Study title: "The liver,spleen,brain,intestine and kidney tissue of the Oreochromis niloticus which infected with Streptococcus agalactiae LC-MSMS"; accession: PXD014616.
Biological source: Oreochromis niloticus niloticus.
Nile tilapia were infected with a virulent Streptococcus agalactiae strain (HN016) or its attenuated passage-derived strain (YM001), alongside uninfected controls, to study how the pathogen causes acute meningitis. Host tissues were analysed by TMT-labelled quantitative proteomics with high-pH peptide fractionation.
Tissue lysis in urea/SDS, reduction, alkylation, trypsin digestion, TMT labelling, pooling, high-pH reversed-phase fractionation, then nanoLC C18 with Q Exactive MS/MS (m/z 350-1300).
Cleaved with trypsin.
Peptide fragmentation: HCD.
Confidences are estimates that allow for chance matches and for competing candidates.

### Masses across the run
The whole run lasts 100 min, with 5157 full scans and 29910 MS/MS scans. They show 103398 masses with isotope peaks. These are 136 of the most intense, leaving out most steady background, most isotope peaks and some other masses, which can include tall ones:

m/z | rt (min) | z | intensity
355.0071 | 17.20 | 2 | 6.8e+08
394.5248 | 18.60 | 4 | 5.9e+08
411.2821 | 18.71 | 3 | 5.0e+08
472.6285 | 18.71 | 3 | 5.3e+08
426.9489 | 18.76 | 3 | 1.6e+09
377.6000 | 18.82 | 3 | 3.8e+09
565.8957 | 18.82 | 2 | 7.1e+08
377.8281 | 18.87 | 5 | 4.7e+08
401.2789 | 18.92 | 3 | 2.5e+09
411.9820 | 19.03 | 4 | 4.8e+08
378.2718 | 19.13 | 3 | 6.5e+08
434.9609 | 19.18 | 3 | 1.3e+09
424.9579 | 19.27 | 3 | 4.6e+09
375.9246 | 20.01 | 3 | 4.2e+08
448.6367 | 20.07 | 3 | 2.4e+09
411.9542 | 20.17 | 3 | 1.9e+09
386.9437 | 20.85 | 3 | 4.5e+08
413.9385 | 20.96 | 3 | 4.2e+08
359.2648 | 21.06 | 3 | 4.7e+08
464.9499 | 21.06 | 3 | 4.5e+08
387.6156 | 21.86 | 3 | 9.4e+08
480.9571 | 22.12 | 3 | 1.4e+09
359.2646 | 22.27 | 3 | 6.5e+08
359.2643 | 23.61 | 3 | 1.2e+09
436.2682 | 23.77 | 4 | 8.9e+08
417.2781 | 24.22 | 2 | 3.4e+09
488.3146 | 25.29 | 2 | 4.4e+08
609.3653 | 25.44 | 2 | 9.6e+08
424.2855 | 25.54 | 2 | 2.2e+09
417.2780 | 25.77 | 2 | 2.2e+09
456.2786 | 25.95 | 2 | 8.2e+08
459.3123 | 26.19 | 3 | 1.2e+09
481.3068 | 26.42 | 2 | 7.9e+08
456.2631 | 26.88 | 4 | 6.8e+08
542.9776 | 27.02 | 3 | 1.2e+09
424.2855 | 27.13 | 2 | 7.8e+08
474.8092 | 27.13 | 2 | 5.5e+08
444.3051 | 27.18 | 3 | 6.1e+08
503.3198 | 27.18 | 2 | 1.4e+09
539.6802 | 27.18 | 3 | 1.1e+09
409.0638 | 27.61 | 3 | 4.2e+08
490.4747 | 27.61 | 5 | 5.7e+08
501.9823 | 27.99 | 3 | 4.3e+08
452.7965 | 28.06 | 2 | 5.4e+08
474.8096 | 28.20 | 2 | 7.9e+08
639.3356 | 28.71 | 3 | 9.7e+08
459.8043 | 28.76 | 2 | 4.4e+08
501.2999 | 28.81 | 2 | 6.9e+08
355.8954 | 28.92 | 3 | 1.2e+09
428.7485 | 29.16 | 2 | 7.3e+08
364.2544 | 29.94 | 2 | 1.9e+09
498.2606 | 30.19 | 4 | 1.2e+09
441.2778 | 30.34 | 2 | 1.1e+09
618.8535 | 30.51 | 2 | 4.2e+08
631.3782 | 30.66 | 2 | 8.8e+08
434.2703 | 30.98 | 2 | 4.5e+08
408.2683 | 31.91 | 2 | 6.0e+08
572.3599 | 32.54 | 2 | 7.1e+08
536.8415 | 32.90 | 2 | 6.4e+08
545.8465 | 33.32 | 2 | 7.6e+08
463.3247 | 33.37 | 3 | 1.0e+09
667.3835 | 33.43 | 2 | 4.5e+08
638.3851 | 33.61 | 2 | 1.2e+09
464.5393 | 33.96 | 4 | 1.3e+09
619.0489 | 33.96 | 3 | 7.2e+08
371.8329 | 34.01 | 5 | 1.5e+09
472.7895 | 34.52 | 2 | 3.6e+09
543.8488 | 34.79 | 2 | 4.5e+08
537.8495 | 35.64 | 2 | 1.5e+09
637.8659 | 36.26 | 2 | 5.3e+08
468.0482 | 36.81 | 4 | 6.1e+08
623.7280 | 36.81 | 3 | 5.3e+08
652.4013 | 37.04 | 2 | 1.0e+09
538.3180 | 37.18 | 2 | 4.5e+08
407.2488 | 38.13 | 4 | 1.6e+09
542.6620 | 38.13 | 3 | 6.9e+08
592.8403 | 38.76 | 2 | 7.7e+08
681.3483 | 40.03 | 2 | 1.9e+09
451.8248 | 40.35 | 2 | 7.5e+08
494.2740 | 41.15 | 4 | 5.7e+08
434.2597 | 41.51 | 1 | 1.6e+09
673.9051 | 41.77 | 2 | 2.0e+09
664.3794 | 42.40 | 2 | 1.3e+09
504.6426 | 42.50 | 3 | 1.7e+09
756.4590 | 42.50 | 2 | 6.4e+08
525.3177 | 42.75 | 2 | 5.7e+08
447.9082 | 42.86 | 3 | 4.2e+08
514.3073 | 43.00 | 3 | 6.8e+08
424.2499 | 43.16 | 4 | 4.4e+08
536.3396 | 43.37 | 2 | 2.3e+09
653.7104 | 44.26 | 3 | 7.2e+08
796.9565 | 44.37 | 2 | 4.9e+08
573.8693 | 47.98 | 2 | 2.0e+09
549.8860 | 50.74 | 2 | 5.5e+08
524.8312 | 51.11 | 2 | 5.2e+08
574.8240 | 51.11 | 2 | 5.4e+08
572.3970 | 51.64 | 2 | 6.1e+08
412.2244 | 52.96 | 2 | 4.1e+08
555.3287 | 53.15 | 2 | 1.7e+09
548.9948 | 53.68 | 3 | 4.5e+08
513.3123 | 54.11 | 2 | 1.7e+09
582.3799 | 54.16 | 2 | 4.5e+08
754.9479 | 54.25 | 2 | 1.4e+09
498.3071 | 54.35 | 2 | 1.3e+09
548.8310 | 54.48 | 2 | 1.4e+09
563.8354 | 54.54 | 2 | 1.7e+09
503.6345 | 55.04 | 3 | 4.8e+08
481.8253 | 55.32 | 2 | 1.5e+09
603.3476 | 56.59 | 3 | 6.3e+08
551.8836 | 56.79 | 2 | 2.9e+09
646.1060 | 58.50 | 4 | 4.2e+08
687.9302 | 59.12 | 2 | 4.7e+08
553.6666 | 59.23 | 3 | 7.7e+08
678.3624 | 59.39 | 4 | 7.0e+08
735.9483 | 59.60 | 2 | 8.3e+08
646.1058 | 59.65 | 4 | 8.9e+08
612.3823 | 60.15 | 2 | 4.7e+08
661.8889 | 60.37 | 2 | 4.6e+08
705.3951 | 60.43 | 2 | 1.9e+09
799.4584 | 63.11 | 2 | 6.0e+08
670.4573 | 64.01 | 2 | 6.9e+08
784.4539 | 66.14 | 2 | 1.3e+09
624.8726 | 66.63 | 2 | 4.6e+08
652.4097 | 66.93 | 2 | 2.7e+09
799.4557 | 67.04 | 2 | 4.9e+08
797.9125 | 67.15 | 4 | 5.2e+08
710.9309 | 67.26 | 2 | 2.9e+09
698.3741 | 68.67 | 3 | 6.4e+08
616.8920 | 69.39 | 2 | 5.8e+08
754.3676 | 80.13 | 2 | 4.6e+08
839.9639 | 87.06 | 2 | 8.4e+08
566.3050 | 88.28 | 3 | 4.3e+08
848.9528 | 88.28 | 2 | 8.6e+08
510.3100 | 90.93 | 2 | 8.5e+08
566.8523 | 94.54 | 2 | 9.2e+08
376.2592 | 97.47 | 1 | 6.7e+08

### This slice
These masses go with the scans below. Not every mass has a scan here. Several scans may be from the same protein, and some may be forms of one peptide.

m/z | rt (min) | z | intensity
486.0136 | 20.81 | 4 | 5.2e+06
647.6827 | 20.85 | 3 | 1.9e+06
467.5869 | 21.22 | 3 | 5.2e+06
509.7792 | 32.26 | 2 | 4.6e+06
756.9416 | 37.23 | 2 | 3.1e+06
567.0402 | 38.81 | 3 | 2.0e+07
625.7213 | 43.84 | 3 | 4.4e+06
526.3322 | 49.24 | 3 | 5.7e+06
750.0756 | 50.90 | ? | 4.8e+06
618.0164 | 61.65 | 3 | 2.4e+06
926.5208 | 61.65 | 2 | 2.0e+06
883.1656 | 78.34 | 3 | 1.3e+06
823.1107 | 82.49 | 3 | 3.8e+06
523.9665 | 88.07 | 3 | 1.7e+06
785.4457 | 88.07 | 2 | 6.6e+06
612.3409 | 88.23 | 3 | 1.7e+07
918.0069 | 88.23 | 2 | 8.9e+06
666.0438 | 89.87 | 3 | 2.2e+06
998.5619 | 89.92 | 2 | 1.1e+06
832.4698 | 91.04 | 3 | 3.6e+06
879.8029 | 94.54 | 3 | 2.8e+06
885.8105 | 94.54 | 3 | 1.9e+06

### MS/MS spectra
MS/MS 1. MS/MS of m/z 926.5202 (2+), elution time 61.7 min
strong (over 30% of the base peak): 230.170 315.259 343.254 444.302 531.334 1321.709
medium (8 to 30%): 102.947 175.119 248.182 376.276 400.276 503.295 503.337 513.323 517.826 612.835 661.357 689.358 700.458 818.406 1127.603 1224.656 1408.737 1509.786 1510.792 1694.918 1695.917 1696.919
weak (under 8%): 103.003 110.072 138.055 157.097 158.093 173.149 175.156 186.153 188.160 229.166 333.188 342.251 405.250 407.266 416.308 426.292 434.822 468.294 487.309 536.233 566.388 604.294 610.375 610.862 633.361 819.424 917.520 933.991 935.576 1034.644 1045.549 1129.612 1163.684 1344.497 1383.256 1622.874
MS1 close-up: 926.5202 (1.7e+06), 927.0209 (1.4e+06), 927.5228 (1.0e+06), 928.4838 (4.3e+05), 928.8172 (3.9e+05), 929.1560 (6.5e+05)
What each peak is:
m/z 175.119: y1
m/z 333.188: y3
m/z 503.295: y5
m/z 689.358: y7
m/z 818.406: y8
m/z 1127.603: y11
m/z 1224.656: y12
m/z 612.835: y12(2+)
m/z 1321.709: y13
m/z 661.357: y13(2+)
m/z 1408.737: y14
m/z 1509.786: y15
m/z 343.254: b1
m/z 444.302: b2
m/z 531.334: b3
m/z 935.576: b7
m/z 1034.644: b8
m/z 1163.684: b9
m/z 158.093: y1-NH3
m/z 426.292: b2-H2O
m/z 513.323: b3-H2O
m/z 610.375: b4-H2O
m/z 315.259: a1
m/z 416.308: a2
m/z 503.337: a3
m/z 917.520: precursor-H2O(2+)
m/z 405.250: PPPL internal
m/z 407.266: PPLV internal
m/z 633.361: PPPLVE internal
m/z 230.170: cleaved tag
m/z 1510.792: y15+i
Rank 1: (+229.16)-LTSPPPLVEGEGLASR
Estimated confidence: probable
Other contenders: n/a

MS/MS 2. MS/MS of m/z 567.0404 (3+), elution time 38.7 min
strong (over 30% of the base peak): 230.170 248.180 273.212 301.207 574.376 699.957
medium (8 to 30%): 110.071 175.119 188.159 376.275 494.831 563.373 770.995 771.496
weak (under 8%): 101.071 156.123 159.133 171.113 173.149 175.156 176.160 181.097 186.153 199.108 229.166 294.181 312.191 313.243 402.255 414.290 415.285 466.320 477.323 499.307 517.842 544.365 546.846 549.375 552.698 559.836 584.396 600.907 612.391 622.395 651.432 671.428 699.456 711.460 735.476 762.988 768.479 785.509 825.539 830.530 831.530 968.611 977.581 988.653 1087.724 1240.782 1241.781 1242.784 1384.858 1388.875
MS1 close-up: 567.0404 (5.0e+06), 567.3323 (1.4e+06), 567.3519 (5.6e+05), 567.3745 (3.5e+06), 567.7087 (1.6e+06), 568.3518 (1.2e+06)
What each peak is:
m/z 376.275: y1
m/z 477.323: y2
m/z 574.376: y3
m/z 466.320: y4(2+)
m/z 988.653: y5
m/z 494.831: y5(2+)
m/z 1087.724: y6
m/z 544.365: y6(2+)
m/z 600.907: y7(2+)
m/z 651.432: y8(2+)
m/z 699.957: y9(2+)
m/z 301.207: b1
m/z 499.307: b3
m/z 612.391: b4
m/z 711.460: b5
m/z 768.479: b6
m/z 563.373: b7(2+)
m/z 273.212: a1
m/z 584.396: a4
m/z 171.113: PT-CO internal
m/z 181.097: PT-H2O internal
m/z 199.108: PT internal
m/z 294.181: PTI-H2O internal
m/z 312.191: PTI internal
m/z 415.285: GK(+229.16) internal
m/z 825.539: PTIVGK(+229.16) internal
m/z 230.170: cleaved tag
Rank 1: (+229.16)-APTIVGK(+229.16)PTK(+229.16)
Estimated confidence: secure
Other contenders: n/a
Protein: Dolichyl-diphosphooligosaccharide--protein glycosyltransferase 48 kDa subunit (DDOST, I3JHB6)

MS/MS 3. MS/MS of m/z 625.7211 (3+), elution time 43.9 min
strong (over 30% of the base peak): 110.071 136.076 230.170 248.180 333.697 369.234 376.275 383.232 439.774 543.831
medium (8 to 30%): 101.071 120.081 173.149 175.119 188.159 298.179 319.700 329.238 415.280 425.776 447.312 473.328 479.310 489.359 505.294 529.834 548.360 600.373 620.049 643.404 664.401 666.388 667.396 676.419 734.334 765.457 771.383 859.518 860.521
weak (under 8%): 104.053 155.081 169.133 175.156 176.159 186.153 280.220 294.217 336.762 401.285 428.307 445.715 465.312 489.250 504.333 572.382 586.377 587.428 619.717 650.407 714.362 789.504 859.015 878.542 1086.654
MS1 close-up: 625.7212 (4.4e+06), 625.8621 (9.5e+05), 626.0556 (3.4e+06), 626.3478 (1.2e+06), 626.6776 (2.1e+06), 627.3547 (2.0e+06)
What each peak is:
m/z 376.275: y1
m/z 447.312: y2
m/z 548.360: y3
m/z 676.419: y4
m/z 789.504: y5
m/z 587.428: b1
m/z 294.217: b1(2+)
m/z 415.280: b3(2+)
m/z 479.310: b4(2+)
m/z 1086.654: b5
m/z 543.831: b5(2+)
m/z 600.373: b6(2+)
m/z 664.401: b7(2+)
m/z 619.717: precursor-H2O(3+)
m/z 620.049: precursor-NH3(3+)
m/z 101.071: Q immonium
m/z 230.170: cleaved tag
Rank 1: (+229.16)-K(+229.16)IEQELQTAK(+229.16)
Estimated confidence: secure
Other contenders: n/a
Protein: Charged multivesicular body protein 4Bb (chmp4b, I3J0N1)

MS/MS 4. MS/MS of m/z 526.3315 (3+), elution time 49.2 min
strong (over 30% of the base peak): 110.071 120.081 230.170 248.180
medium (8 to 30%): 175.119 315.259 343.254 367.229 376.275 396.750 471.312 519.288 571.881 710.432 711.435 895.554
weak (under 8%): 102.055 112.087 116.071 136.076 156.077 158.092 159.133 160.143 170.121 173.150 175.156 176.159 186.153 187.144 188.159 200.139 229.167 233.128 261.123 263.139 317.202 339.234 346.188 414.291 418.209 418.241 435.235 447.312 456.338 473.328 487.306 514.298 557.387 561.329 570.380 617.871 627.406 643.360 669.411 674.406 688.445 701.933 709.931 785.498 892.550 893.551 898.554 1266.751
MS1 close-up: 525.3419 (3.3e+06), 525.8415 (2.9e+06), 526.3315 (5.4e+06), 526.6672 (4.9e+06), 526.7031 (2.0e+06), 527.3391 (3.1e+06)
What each peak is:
m/z 175.119: y1
m/z 435.235: y3
m/z 396.750: y4(2+)
m/z 561.329: y7(2+)
m/z 617.871: y8(2+)
m/z 343.254: b1
m/z 456.338: b2
m/z 557.387: b3
m/z 785.498: b5
m/z 571.881: b6(2+)
m/z 701.933: b8(2+)
m/z 158.092: y1-NH3
m/z 418.209: y3-NH3
m/z 315.259: a1
m/z 102.055: E immonium
m/z 112.087: R-NH3 immonium
m/z 136.076: Y immonium
m/z 230.170: cleaved tag
Rank 1: (+229.16)-ILTVEK(+229.16)PYR
Estimated confidence: secure
Other contenders: n/a
Protein: Si:ch211-198a12.6 (si:ch211-198a12.6, I3KZJ6)

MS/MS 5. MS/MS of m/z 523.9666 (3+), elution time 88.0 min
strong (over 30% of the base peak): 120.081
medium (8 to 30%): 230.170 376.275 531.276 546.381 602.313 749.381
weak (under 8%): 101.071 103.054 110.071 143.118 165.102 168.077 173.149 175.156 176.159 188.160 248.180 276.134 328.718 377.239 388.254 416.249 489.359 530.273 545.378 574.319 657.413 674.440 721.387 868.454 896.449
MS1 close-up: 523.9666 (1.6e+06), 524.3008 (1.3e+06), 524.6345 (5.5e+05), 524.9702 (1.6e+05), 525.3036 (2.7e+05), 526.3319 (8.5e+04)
What each peak is:
m/z 376.275: y1
m/z 489.359: y2
m/z 546.381: y3
m/z 674.440: y4
m/z 416.249: b1
m/z 531.276: b2
m/z 602.313: b3
m/z 749.381: b4
m/z 896.449: b5
m/z 657.413: y4-NH3
m/z 388.254: a1
m/z 574.319: a3
m/z 721.387: a4
m/z 868.454: a5
m/z 276.134: FQ internal
m/z 101.071: Q immonium
m/z 120.081: F immonium
m/z 230.170: cleaved tag
Rank 1: (+229.16)-WDAFFQGLK(+229.16)
Estimated confidence: secure
Other contenders: n/a
Protein: Protein LEG1 homolog (lg15h6orf58, A0A669CI57)

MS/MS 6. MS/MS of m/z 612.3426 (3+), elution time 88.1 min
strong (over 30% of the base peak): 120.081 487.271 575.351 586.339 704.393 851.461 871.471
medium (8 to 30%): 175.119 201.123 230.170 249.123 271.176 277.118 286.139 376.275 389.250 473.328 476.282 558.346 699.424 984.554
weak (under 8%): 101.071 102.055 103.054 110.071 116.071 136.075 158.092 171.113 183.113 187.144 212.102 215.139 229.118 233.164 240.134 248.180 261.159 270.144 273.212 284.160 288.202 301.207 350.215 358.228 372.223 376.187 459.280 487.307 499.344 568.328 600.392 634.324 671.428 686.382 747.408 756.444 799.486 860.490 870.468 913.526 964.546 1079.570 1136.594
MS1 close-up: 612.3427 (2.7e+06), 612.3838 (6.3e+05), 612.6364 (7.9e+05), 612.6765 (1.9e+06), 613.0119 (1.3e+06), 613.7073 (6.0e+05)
What each peak is:
m/z 175.119: y1
m/z 288.202: y2
m/z 389.250: y3
m/z 476.282: y4
m/z 575.351: y5
m/z 704.393: y6
m/z 851.461: y7
m/z 964.546: y8
m/z 1079.570: y9
m/z 1136.594: y10
m/z 301.207: b1
m/z 358.228: b2
m/z 487.271: b3
m/z 586.339: b4
m/z 699.424: b5
m/z 756.444: b6
m/z 871.471: b7
m/z 984.554: b8
m/z 158.092: y1-NH3
m/z 271.176: y2-NH3
m/z 372.223: y3-NH3
m/z 686.382: y6-H2O
m/z 568.328: b4-H2O
m/z 273.212: a1
m/z 459.280: a3
m/z 558.346: a4
m/z 671.428: a5
m/z 171.113: LG internal
m/z 187.144: TI-CO internal
m/z 201.123: EV-CO internal
m/z 215.139: TI internal
m/z 229.118: EV internal
m/z 233.164: LF-CO internal
m/z 249.123: FE-CO internal
m/z 261.159: LF internal
m/z 277.118: FE internal
m/z 286.139: GEV internal
m/z 376.187: DLF internal
m/z 102.055: E immonium
m/z 120.081: F immonium
m/z 230.170: cleaved tag
Rank 1: (+229.16)-AGEVLGDLFEVSTIR
Estimated confidence: secure
Other contenders: n/a
Protein: Zgc:152830 (zgc:152830, I3KAK5)

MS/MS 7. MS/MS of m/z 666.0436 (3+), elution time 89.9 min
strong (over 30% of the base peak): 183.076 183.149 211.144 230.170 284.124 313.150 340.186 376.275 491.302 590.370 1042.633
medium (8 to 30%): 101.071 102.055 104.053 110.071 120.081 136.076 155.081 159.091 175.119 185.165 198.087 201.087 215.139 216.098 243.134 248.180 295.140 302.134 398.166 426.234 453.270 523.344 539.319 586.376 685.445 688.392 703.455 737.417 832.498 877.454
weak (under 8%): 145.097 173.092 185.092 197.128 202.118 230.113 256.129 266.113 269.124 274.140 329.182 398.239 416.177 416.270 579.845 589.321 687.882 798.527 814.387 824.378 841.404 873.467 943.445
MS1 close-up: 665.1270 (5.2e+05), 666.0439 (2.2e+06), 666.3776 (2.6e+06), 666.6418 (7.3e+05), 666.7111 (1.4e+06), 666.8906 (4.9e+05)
What each peak is:
m/z 376.275: y1
m/z 491.302: y2
m/z 590.370: y3
m/z 703.455: y4
m/z 832.498: y5
m/z 1042.633: y7
m/z 201.087: b2
m/z 302.134: b3
m/z 416.177: b4
m/z 841.404: b8
m/z 685.445: y4-H2O
m/z 183.076: b2-H2O
m/z 284.124: b3-H2O
m/z 398.166: b4-H2O
m/z 824.378: b8-NH3
m/z 102.055: a1
m/z 173.092: a2
m/z 274.140: a3
m/z 183.149: LP-CO internal
m/z 185.092: PS internal
m/z 198.087: TN-H2O internal
m/z 211.144: LP internal
m/z 215.139: LE-CO internal
m/z 216.098: TN internal
m/z 243.134: LE internal
m/z 295.140: TNP-H2O internal
m/z 313.150: TNP internal
m/z 329.182: SQL internal
m/z 340.186: PLE internal
m/z 426.234: PSQL internal
m/z 453.270: LPLE internal
m/z 539.319: PSQLL internal
m/z 101.071: Q immonium
m/z 230.170: cleaved tag
Rank 1: (+42.01)-SATNPSQLLPLELVDK(+229.16)
Estimated confidence: secure
Other contenders: n/a
Protein: U6 snRNA-associated Sm-like protein LSm5 (LSM5, A0A669F4J8)

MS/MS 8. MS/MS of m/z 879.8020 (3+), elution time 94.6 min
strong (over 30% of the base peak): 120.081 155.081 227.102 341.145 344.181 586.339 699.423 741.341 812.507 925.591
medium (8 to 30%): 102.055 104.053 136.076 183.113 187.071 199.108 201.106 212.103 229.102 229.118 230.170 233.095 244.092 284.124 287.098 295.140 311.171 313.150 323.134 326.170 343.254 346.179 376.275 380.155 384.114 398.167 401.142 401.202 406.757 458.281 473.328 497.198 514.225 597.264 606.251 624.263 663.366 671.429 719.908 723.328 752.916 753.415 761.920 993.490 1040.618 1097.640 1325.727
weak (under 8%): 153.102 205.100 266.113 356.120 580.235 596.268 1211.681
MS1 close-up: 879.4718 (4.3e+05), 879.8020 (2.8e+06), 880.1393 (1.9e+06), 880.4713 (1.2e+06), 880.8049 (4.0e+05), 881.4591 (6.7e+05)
What each peak is:
m/z 344.181: y3
m/z 401.202: y4
m/z 741.341: y8
m/z 343.254: b1
m/z 458.281: b2
m/z 586.339: b3
m/z 699.423: b4
m/z 812.507: b5
m/z 925.591: b6
m/z 1040.618: b7
m/z 1097.640: b8
m/z 1211.681: b9
m/z 1325.727: b10
m/z 229.118: y2-H2O
m/z 326.170: y3-H2O
m/z 723.328: y8-H2O
m/z 671.429: a4
m/z 155.081: PG internal
m/z 187.071: GE internal
m/z 199.108: PE-CO internal
m/z 205.100: TM-CO internal
m/z 212.103: PGG internal
m/z 227.102: PE internal
m/z 233.095: TM internal
m/z 244.092: DQ internal
m/z 266.113: EGP-H2O internal
m/z 284.124: EGP internal
m/z 287.098: N(+0.98)GN internal
m/z 341.145: PGGE internal
m/z 346.179: ITM internal
m/z 398.167: PGGEG internal
m/z 401.142: N(+0.98)GNN internal
m/z 102.055: E immonium
m/z 104.053: M immonium
m/z 230.170: cleaved tag
Rank 1: (+229.16)-LDQILLN(+0.98)GNNITMLIPGGEGPEV
Estimated confidence: secure
Other contenders: n/a
Protein: U6 snRNA-associated Sm-like protein LSm5 (LSM5, A0A669F4J8)

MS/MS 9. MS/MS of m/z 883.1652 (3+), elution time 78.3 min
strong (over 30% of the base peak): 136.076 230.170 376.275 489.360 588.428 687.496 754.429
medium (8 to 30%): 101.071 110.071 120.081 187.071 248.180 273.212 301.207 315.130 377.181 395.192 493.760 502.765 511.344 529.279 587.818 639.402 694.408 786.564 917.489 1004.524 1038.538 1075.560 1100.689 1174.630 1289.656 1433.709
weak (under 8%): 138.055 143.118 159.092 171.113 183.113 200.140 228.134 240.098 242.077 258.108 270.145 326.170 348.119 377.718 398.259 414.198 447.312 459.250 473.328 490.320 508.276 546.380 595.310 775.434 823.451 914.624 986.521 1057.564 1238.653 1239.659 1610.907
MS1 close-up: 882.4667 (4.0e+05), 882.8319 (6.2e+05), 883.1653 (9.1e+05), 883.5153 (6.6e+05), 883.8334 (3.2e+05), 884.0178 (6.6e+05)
What each peak is:
m/z 376.275: y1
m/z 489.360: y2
m/z 588.428: y3
m/z 687.496: y4
m/z 786.564: y5
m/z 301.207: b1
m/z 398.259: b2
m/z 511.344: b3
m/z 639.402: b4
m/z 754.429: b5
m/z 917.489: b6
m/z 1004.524: b7
m/z 1075.560: b8
m/z 1174.630: b9
m/z 1289.656: b10
m/z 1433.709: b12
m/z 986.521: b7-H2O
m/z 273.212: a1
m/z 143.118: AV-CO internal
m/z 171.113: AV internal
m/z 187.071: GE internal
m/z 228.134: GLG internal
m/z 101.071: Q immonium
m/z 136.076: Y immonium
m/z 230.170: cleaved tag
Rank 1: (+229.16)-APLQDYSAVDSGLGEEVVVIK(+229.16)
Estimated confidence: probable
Other contenders: n/a
Protein: Zgc:152830 (zgc:152830, I3KAK5)

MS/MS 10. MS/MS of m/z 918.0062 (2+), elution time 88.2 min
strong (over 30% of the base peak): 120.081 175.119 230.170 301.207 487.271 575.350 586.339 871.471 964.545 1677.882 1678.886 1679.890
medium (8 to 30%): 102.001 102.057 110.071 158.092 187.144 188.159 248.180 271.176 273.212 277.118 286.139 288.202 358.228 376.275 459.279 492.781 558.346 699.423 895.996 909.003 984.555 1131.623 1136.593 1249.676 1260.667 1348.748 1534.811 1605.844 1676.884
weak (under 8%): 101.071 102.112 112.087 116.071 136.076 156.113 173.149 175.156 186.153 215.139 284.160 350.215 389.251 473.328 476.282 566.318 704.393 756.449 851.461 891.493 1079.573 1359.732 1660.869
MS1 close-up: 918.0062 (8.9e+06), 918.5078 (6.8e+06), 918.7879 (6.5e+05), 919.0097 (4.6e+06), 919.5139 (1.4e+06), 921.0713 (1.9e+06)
The same neutral mass as scan 6, at another charge and at about the same time. Recurring here: that scan's y3, y4, y5, y6, y7, y8, y9 and y10.
What each peak is:
m/z 175.119: y1
m/z 288.202: y2
m/z 389.251: y3
m/z 476.282: y4
m/z 575.350: y5
m/z 704.393: y6
m/z 851.461: y7
m/z 964.545: y8
m/z 1079.573: y9
m/z 1136.593: y10
m/z 1249.676: y11
m/z 1348.748: y12
m/z 1534.811: y14
m/z 301.207: b1
m/z 358.228: b2
m/z 487.271: b3
m/z 586.339: b4
m/z 699.423: b5
m/z 756.449: b6
m/z 871.471: b7
m/z 984.555: b8
m/z 1131.623: b9
m/z 1260.667: b10
m/z 1359.732: b11
m/z 158.092: y1-NH3
m/z 271.176: y2-NH3
m/z 273.212: a1
m/z 459.279: a3
m/z 558.346: a4
m/z 909.003: precursor-H2O(2+)
m/z 187.144: TI-CO internal
m/z 215.139: TI internal
m/z 277.118: FE internal
m/z 286.139: GEV internal
m/z 112.087: R-NH3 immonium
m/z 120.081: F immonium
m/z 230.170: cleaved tag
Rank 1: (+229.16)-AGEVLGDLFEVSTIR
Estimated confidence: secure
Other contenders: n/a
Protein: Zgc:152830 (zgc:152830, I3KAK5)

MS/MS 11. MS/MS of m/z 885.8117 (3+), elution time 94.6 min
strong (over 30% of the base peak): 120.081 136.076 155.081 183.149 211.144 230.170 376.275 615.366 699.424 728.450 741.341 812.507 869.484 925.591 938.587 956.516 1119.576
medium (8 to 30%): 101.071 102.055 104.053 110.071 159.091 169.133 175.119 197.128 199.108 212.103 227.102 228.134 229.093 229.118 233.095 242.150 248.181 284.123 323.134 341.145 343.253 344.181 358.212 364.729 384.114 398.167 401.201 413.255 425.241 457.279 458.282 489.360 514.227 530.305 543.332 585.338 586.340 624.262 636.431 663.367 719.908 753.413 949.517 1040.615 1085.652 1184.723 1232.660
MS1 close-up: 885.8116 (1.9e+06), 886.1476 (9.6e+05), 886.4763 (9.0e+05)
What each peak is:
m/z 344.181: y3
m/z 401.201: y4
m/z 741.341: y8
m/z 343.253: b1
m/z 458.282: b2
m/z 586.340: b3
m/z 699.424: b4
m/z 812.507: b5
m/z 925.591: b6
m/z 1040.615: b7
m/z 229.118: y2-H2O
m/z 212.103: PGG internal
m/z 284.123: EGP internal
m/z 341.145: PGGE internal
m/z 398.167: PGGEG internal
m/z 101.071: Q immonium
m/z 102.055: E immonium
m/z 104.053: M immonium
m/z 230.170: cleaved tag
Rank 1: (+229.16)-LDQILLN(+0.98)GNNITM(+15.99)LIPGGEGPEV isolated at M+2
Estimated confidence: probable
Other contenders: n/a
Protein: U6 snRNA-associated Sm-like protein LSm5 (LSM5, A0A669F4J8)

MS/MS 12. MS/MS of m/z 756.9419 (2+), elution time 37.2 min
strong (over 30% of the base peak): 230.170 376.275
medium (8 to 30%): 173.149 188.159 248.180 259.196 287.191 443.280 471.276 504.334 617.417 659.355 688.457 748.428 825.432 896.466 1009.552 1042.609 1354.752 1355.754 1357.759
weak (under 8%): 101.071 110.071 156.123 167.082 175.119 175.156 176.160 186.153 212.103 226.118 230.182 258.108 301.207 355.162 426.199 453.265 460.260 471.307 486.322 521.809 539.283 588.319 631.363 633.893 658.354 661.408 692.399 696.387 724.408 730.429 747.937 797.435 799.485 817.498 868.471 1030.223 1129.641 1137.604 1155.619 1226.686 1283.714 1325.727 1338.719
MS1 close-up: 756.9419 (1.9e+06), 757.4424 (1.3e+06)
What each peak is:
m/z 376.275: y1
m/z 504.334: y2
m/z 617.417: y3
m/z 688.457: y4
m/z 817.498: y5
m/z 1042.609: y7
m/z 521.809: y7(2+)
m/z 1129.641: y8
m/z 1226.686: y9
m/z 287.191: b1
m/z 471.276: b3
m/z 696.387: b5
m/z 825.432: b6
m/z 896.466: b7
m/z 1009.552: b8
m/z 1137.604: b9
m/z 486.322: y2-H2O
m/z 799.485: y5-H2O
m/z 453.265: b3-H2O
m/z 259.196: a1
m/z 443.280: a3
m/z 797.435: a6
m/z 868.471: a7
m/z 747.937: precursor-H2O(2+)
m/z 748.428: precursor-NH3(2+)
m/z 226.118: PQ internal
m/z 258.108: QE internal
m/z 355.162: PQE internal
m/z 426.199: PQEA internal
m/z 539.283: PQEAI internal
m/z 101.071: Q immonium
m/z 230.170: cleaved tag
Rank 1: (+229.16)-GPSPQEAIQK(+229.16)
Estimated confidence: secure
Other contenders: n/a
Protein: Charged multivesicular body protein 4Bb (chmp4b, I3J0N1)

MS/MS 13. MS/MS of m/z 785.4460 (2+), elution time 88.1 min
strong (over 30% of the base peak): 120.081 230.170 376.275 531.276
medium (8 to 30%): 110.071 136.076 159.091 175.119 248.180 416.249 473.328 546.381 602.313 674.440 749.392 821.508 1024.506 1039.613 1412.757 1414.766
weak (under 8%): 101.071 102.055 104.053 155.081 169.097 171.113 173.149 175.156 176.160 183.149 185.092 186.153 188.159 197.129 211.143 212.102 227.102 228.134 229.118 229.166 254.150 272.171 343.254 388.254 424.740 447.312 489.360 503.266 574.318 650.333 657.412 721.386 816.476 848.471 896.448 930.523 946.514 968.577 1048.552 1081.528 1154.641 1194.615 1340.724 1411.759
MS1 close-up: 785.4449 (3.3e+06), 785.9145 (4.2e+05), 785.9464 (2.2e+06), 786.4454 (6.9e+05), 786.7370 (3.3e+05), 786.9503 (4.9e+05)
The same neutral mass as scan 5, in a different charge state and at about the same time. The peaks in common include scan 5's b1, b2, b3, b5, y1, y2, y3 and y4.
What each peak is:
m/z 376.275: y1
m/z 489.360: y2
m/z 546.381: y3
m/z 674.440: y4
m/z 821.508: y5
m/z 968.577: y6
m/z 1039.613: y7
m/z 1154.641: y8
m/z 416.249: b1
m/z 531.276: b2
m/z 602.313: b3
m/z 896.448: b5
m/z 1024.506: b6
m/z 1081.528: b7
m/z 1194.615: b8
m/z 657.412: y4-NH3
m/z 388.254: a1
m/z 574.318: a3
m/z 171.113: GL internal
m/z 101.071: Q immonium
m/z 120.081: F immonium
m/z 159.091: W immonium
m/z 230.170: cleaved tag
Rank 1: (+229.16)-WDAFFQGLK(+229.16)
Estimated confidence: secure
Other contenders: n/a
Protein: Protein LEG1 homolog (lg15h6orf58, A0A669CI57)

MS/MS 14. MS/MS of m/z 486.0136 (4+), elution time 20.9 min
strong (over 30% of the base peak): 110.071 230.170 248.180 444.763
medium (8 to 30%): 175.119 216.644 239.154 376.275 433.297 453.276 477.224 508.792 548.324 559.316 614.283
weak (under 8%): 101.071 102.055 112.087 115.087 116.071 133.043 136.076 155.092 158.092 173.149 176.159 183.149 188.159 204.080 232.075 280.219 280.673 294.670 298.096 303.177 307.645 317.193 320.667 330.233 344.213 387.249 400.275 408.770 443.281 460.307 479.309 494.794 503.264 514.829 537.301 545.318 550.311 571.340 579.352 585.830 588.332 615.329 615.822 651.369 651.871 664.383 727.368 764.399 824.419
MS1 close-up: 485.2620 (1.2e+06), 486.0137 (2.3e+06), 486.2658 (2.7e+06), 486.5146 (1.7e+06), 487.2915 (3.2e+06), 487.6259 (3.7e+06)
What each peak is:
m/z 175.119: y1
m/z 317.193: y3
m/z 477.224: y4
m/z 614.283: y5
m/z 307.645: y5(2+)
m/z 727.368: y6
m/z 824.419: y7
m/z 387.249: b3(2+)
m/z 444.763: b4(2+)
m/z 508.792: b5(2+)
m/z 559.316: b6(2+)
m/z 664.383: b8(2+)
m/z 158.092: y1-NH3
m/z 550.311: b6-H2O(2+)
m/z 204.080: C(+57.02)A-CO internal
m/z 232.075: C(+57.02)A internal
m/z 298.096: HC(+57.02) internal
m/z 101.071: Q immonium
m/z 110.071: H immonium
m/z 112.087: R-NH3 immonium
m/z 133.043: C(cam) immonium
m/z 230.170: cleaved tag
Rank 1: (+229.16)-AK(+229.16)DDQTPLHC(+57.02)AAR
Estimated confidence: secure
Other contenders: n/a
Protein: Ankyrin 1 (ANK1, A0A669D8U1)

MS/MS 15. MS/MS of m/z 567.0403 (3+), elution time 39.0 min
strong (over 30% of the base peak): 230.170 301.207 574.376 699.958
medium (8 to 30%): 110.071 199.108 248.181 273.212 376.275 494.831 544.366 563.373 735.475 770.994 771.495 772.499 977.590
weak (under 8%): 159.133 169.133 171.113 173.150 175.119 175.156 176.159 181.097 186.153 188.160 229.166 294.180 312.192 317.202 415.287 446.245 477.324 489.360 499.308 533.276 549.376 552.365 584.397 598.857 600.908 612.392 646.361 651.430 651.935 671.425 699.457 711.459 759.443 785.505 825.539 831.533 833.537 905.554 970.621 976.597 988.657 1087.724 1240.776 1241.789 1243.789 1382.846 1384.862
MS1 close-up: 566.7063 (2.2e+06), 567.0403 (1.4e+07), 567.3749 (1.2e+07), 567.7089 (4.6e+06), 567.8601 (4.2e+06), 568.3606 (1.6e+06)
Same precursor as scan 2 and at about the same time. Recurring here: that scan's y3, y5, y5(2+), y6, y6(2+), y7(2+), y8(2+) and y9(2+).
What each peak is:
m/z 376.275: y1
m/z 477.324: y2
m/z 574.376: y3
m/z 988.657: y5
m/z 494.831: y5(2+)
m/z 1087.724: y6
m/z 544.366: y6(2+)
m/z 600.908: y7(2+)
m/z 651.430: y8(2+)
m/z 699.958: y9(2+)
m/z 301.207: b1
m/z 499.308: b3
m/z 612.392: b4
m/z 711.459: b5
m/z 563.373: b7(2+)
m/z 273.212: a1
m/z 584.397: a4
m/z 294.180: PTI-H2O internal
m/z 312.192: PTI internal
m/z 825.539: PTIVGK(+229.16) internal
m/z 230.170: cleaved tag
m/z 651.935: y8(2+)+i
Rank 1: (+229.16)-APTIVGK(+229.16)PTK(+229.16)
Estimated confidence: secure
Other contenders: n/a
Protein: Dolichyl-diphosphooligosaccharide--protein glycosyltransferase 48 kDa subunit (DDOST, I3JHB6)

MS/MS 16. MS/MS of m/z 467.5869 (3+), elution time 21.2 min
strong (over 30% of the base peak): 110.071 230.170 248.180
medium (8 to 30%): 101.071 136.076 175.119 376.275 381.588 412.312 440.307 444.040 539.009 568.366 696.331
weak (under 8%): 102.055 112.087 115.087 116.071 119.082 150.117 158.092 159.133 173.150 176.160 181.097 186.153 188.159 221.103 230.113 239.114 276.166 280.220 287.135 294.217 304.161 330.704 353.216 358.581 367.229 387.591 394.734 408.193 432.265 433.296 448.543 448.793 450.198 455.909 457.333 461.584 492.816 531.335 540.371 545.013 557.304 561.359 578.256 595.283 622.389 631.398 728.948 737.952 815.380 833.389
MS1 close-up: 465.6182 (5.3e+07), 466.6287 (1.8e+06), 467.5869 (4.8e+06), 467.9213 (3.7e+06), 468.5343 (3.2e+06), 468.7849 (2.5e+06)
What each peak is:
m/z 175.119: y1
m/z 304.161: y2
m/z 595.283: y4
m/z 696.331: y5
m/z 833.389: y6
m/z 440.307: b2
m/z 568.366: b3
m/z 353.216: b4(2+)
m/z 158.092: y1-NH3
m/z 287.135: y2-NH3
m/z 450.198: y3-NH3
m/z 578.256: y4-NH3
m/z 815.380: y6-H2O
m/z 408.193: y6-H2O(2+)
m/z 394.734: b5-H2O(2+)
m/z 412.312: a2
m/z 540.371: a3
m/z 461.584: precursor-H2O(3+)
m/z 221.103: HT-H2O internal
m/z 230.113: TQ internal
m/z 239.114: HT internal
m/z 101.071: Q immonium
m/z 102.055: E immonium
m/z 110.071: H immonium
m/z 112.087: R-NH3 immonium
m/z 136.076: Y immonium
m/z 230.170: cleaved tag
Rank 1: (+229.16)-PLQHTQYER
Estimated confidence: secure
Other contenders: n/a
Protein: Dolichyl-diphosphooligosaccharide--protein glycosyltransferase 48 kDa subunit (DDOST, I3JHB6)

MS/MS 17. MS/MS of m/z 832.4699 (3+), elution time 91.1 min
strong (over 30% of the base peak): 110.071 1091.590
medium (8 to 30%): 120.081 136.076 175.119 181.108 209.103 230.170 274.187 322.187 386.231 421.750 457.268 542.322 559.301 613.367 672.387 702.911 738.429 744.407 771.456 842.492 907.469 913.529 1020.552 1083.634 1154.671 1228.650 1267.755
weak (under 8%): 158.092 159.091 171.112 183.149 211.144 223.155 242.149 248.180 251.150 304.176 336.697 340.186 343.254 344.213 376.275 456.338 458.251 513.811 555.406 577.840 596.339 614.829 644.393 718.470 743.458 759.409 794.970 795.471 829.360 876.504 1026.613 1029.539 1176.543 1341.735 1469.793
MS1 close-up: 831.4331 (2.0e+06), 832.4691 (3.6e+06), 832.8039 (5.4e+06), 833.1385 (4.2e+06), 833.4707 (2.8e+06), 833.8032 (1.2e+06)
What each peak is:
m/z 175.119: y1
m/z 274.187: y2
m/z 613.367: y5
m/z 744.407: y6
m/z 907.469: y7
m/z 1020.552: y8
m/z 1091.590: y9
m/z 1228.650: y10
m/z 614.829: y10(2+)
m/z 1341.735: y11
m/z 1469.793: y13
m/z 344.213: b1
m/z 458.251: b2
m/z 559.301: b3
m/z 672.387: b4
m/z 771.456: b5
m/z 842.492: b6
m/z 913.529: b7
m/z 1026.613: b8
m/z 1083.634: b9
m/z 1154.671: b10
m/z 1267.755: b11
m/z 702.911: b12(2+)
m/z 738.429: b13(2+)
m/z 794.970: b14(2+)
m/z 876.504: b15(2+)
m/z 158.092: y1-NH3
m/z 596.339: y5-NH3
m/z 644.393: a4
m/z 743.458: a5
m/z 171.112: VA internal
m/z 181.108: HA-CO internal
m/z 183.149: PL-CO internal
m/z 209.103: HA internal
m/z 211.144: PL internal
m/z 223.155: LH-CO internal
m/z 242.149: VAA internal
m/z 251.150: LH internal
m/z 322.187: ALH internal
m/z 340.186: PLE internal
m/z 110.071: H immonium
m/z 136.076: Y immonium
m/z 230.170: cleaved tag
m/z 795.471: b14(2+)+i
Rank 1: (+229.16)-NNTLVAALGALHALYMPLEVR
Estimated confidence: secure
Other contenders: n/a
Protein: Zgc:152830 (zgc:152830, I3KAK5)

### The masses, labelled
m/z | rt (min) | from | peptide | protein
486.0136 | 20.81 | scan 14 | (+229.16)-AK(+229.16)DDQTPLHC(+57.02)AAR | ANK1
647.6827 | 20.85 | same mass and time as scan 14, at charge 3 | (+229.16)-AK(+229.16)DDQTPLHC(+57.02)AAR | ANK1
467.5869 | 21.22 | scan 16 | (+229.16)-PLQHTQYER | DDOST
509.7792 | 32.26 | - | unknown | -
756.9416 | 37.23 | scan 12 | (+229.16)-GPSPQEAIQK(+229.16) | chmp4b
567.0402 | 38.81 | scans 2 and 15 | (+229.16)-APTIVGK(+229.16)PTK(+229.16) | DDOST
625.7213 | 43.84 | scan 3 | (+229.16)-K(+229.16)IEQELQTAK(+229.16) | chmp4b
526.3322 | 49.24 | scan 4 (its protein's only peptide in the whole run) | (+229.16)-ILTVEK(+229.16)PYR | si:ch211-198a12.6 (rests on one peptide)
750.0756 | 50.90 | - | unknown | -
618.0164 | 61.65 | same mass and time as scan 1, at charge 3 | (+229.16)-LTSPPPLVEGEGLASR | -
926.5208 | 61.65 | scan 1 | (+229.16)-LTSPPPLVEGEGLASR | -
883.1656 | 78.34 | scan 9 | (+229.16)-APLQDYSAVDSGLGEEVVVIK(+229.16) | Zgc:152830 (I3KAK5)
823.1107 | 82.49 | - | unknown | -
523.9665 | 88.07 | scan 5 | (+229.16)-WDAFFQGLK(+229.16) | lg15h6orf58
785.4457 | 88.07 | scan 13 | (+229.16)-WDAFFQGLK(+229.16) | lg15h6orf58
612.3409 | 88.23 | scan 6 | (+229.16)-AGEVLGDLFEVSTIR | Zgc:152830 (I3KAK5)
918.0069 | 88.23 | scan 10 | (+229.16)-AGEVLGDLFEVSTIR | Zgc:152830 (I3KAK5)
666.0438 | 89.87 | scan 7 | (+42.01)-SATNPSQLLPLELVDK(+229.16) | LSM5
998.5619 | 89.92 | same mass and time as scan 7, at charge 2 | (+42.01)-SATNPSQLLPLELVDK(+229.16) | LSM5
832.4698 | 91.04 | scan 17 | (+229.16)-NNTLVAALGALHALYMPLEVR | Zgc:152830 (I3KAK5)
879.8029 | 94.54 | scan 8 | (+229.16)-LDQILLN(+0.98)GNNITMLIPGGEGPEV | LSM5
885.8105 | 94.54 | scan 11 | (+229.16)-LDQILLN(+0.98)GNNITM(+15.99)LIPGGEGPEV isolated at M+2 | LSM5

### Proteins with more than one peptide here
- Scans 2, 15 and 16: 2 peptides of Dolichyl-diphosphooligosaccharide--protein glycosyltransferase 48 kDa subunit (DDOST, I3JHB6). These scans cover residues 193-202 and 422-430 of its 466 residues.
- Scans 3 and 12: 2 peptides of Charged multivesicular body protein 4Bb (chmp4b, I3J0N1). These scans cover residues 17-26 and 44-53 of its 222 residues.
- Scans 6, 9, 10 and 17: 3 peptides of Zgc:152830 (zgc:152830, I3KAK5). These scans cover residues 41-61, 119-139 and 412-426 of its 516 residues.
- Scans 7, 8 and 11: 2 peptides of U6 snRNA-associated Sm-like protein LSm5 (LSM5, A0A669F4J8). These scans cover residues 2-17 and 66-88 of its 88 residues.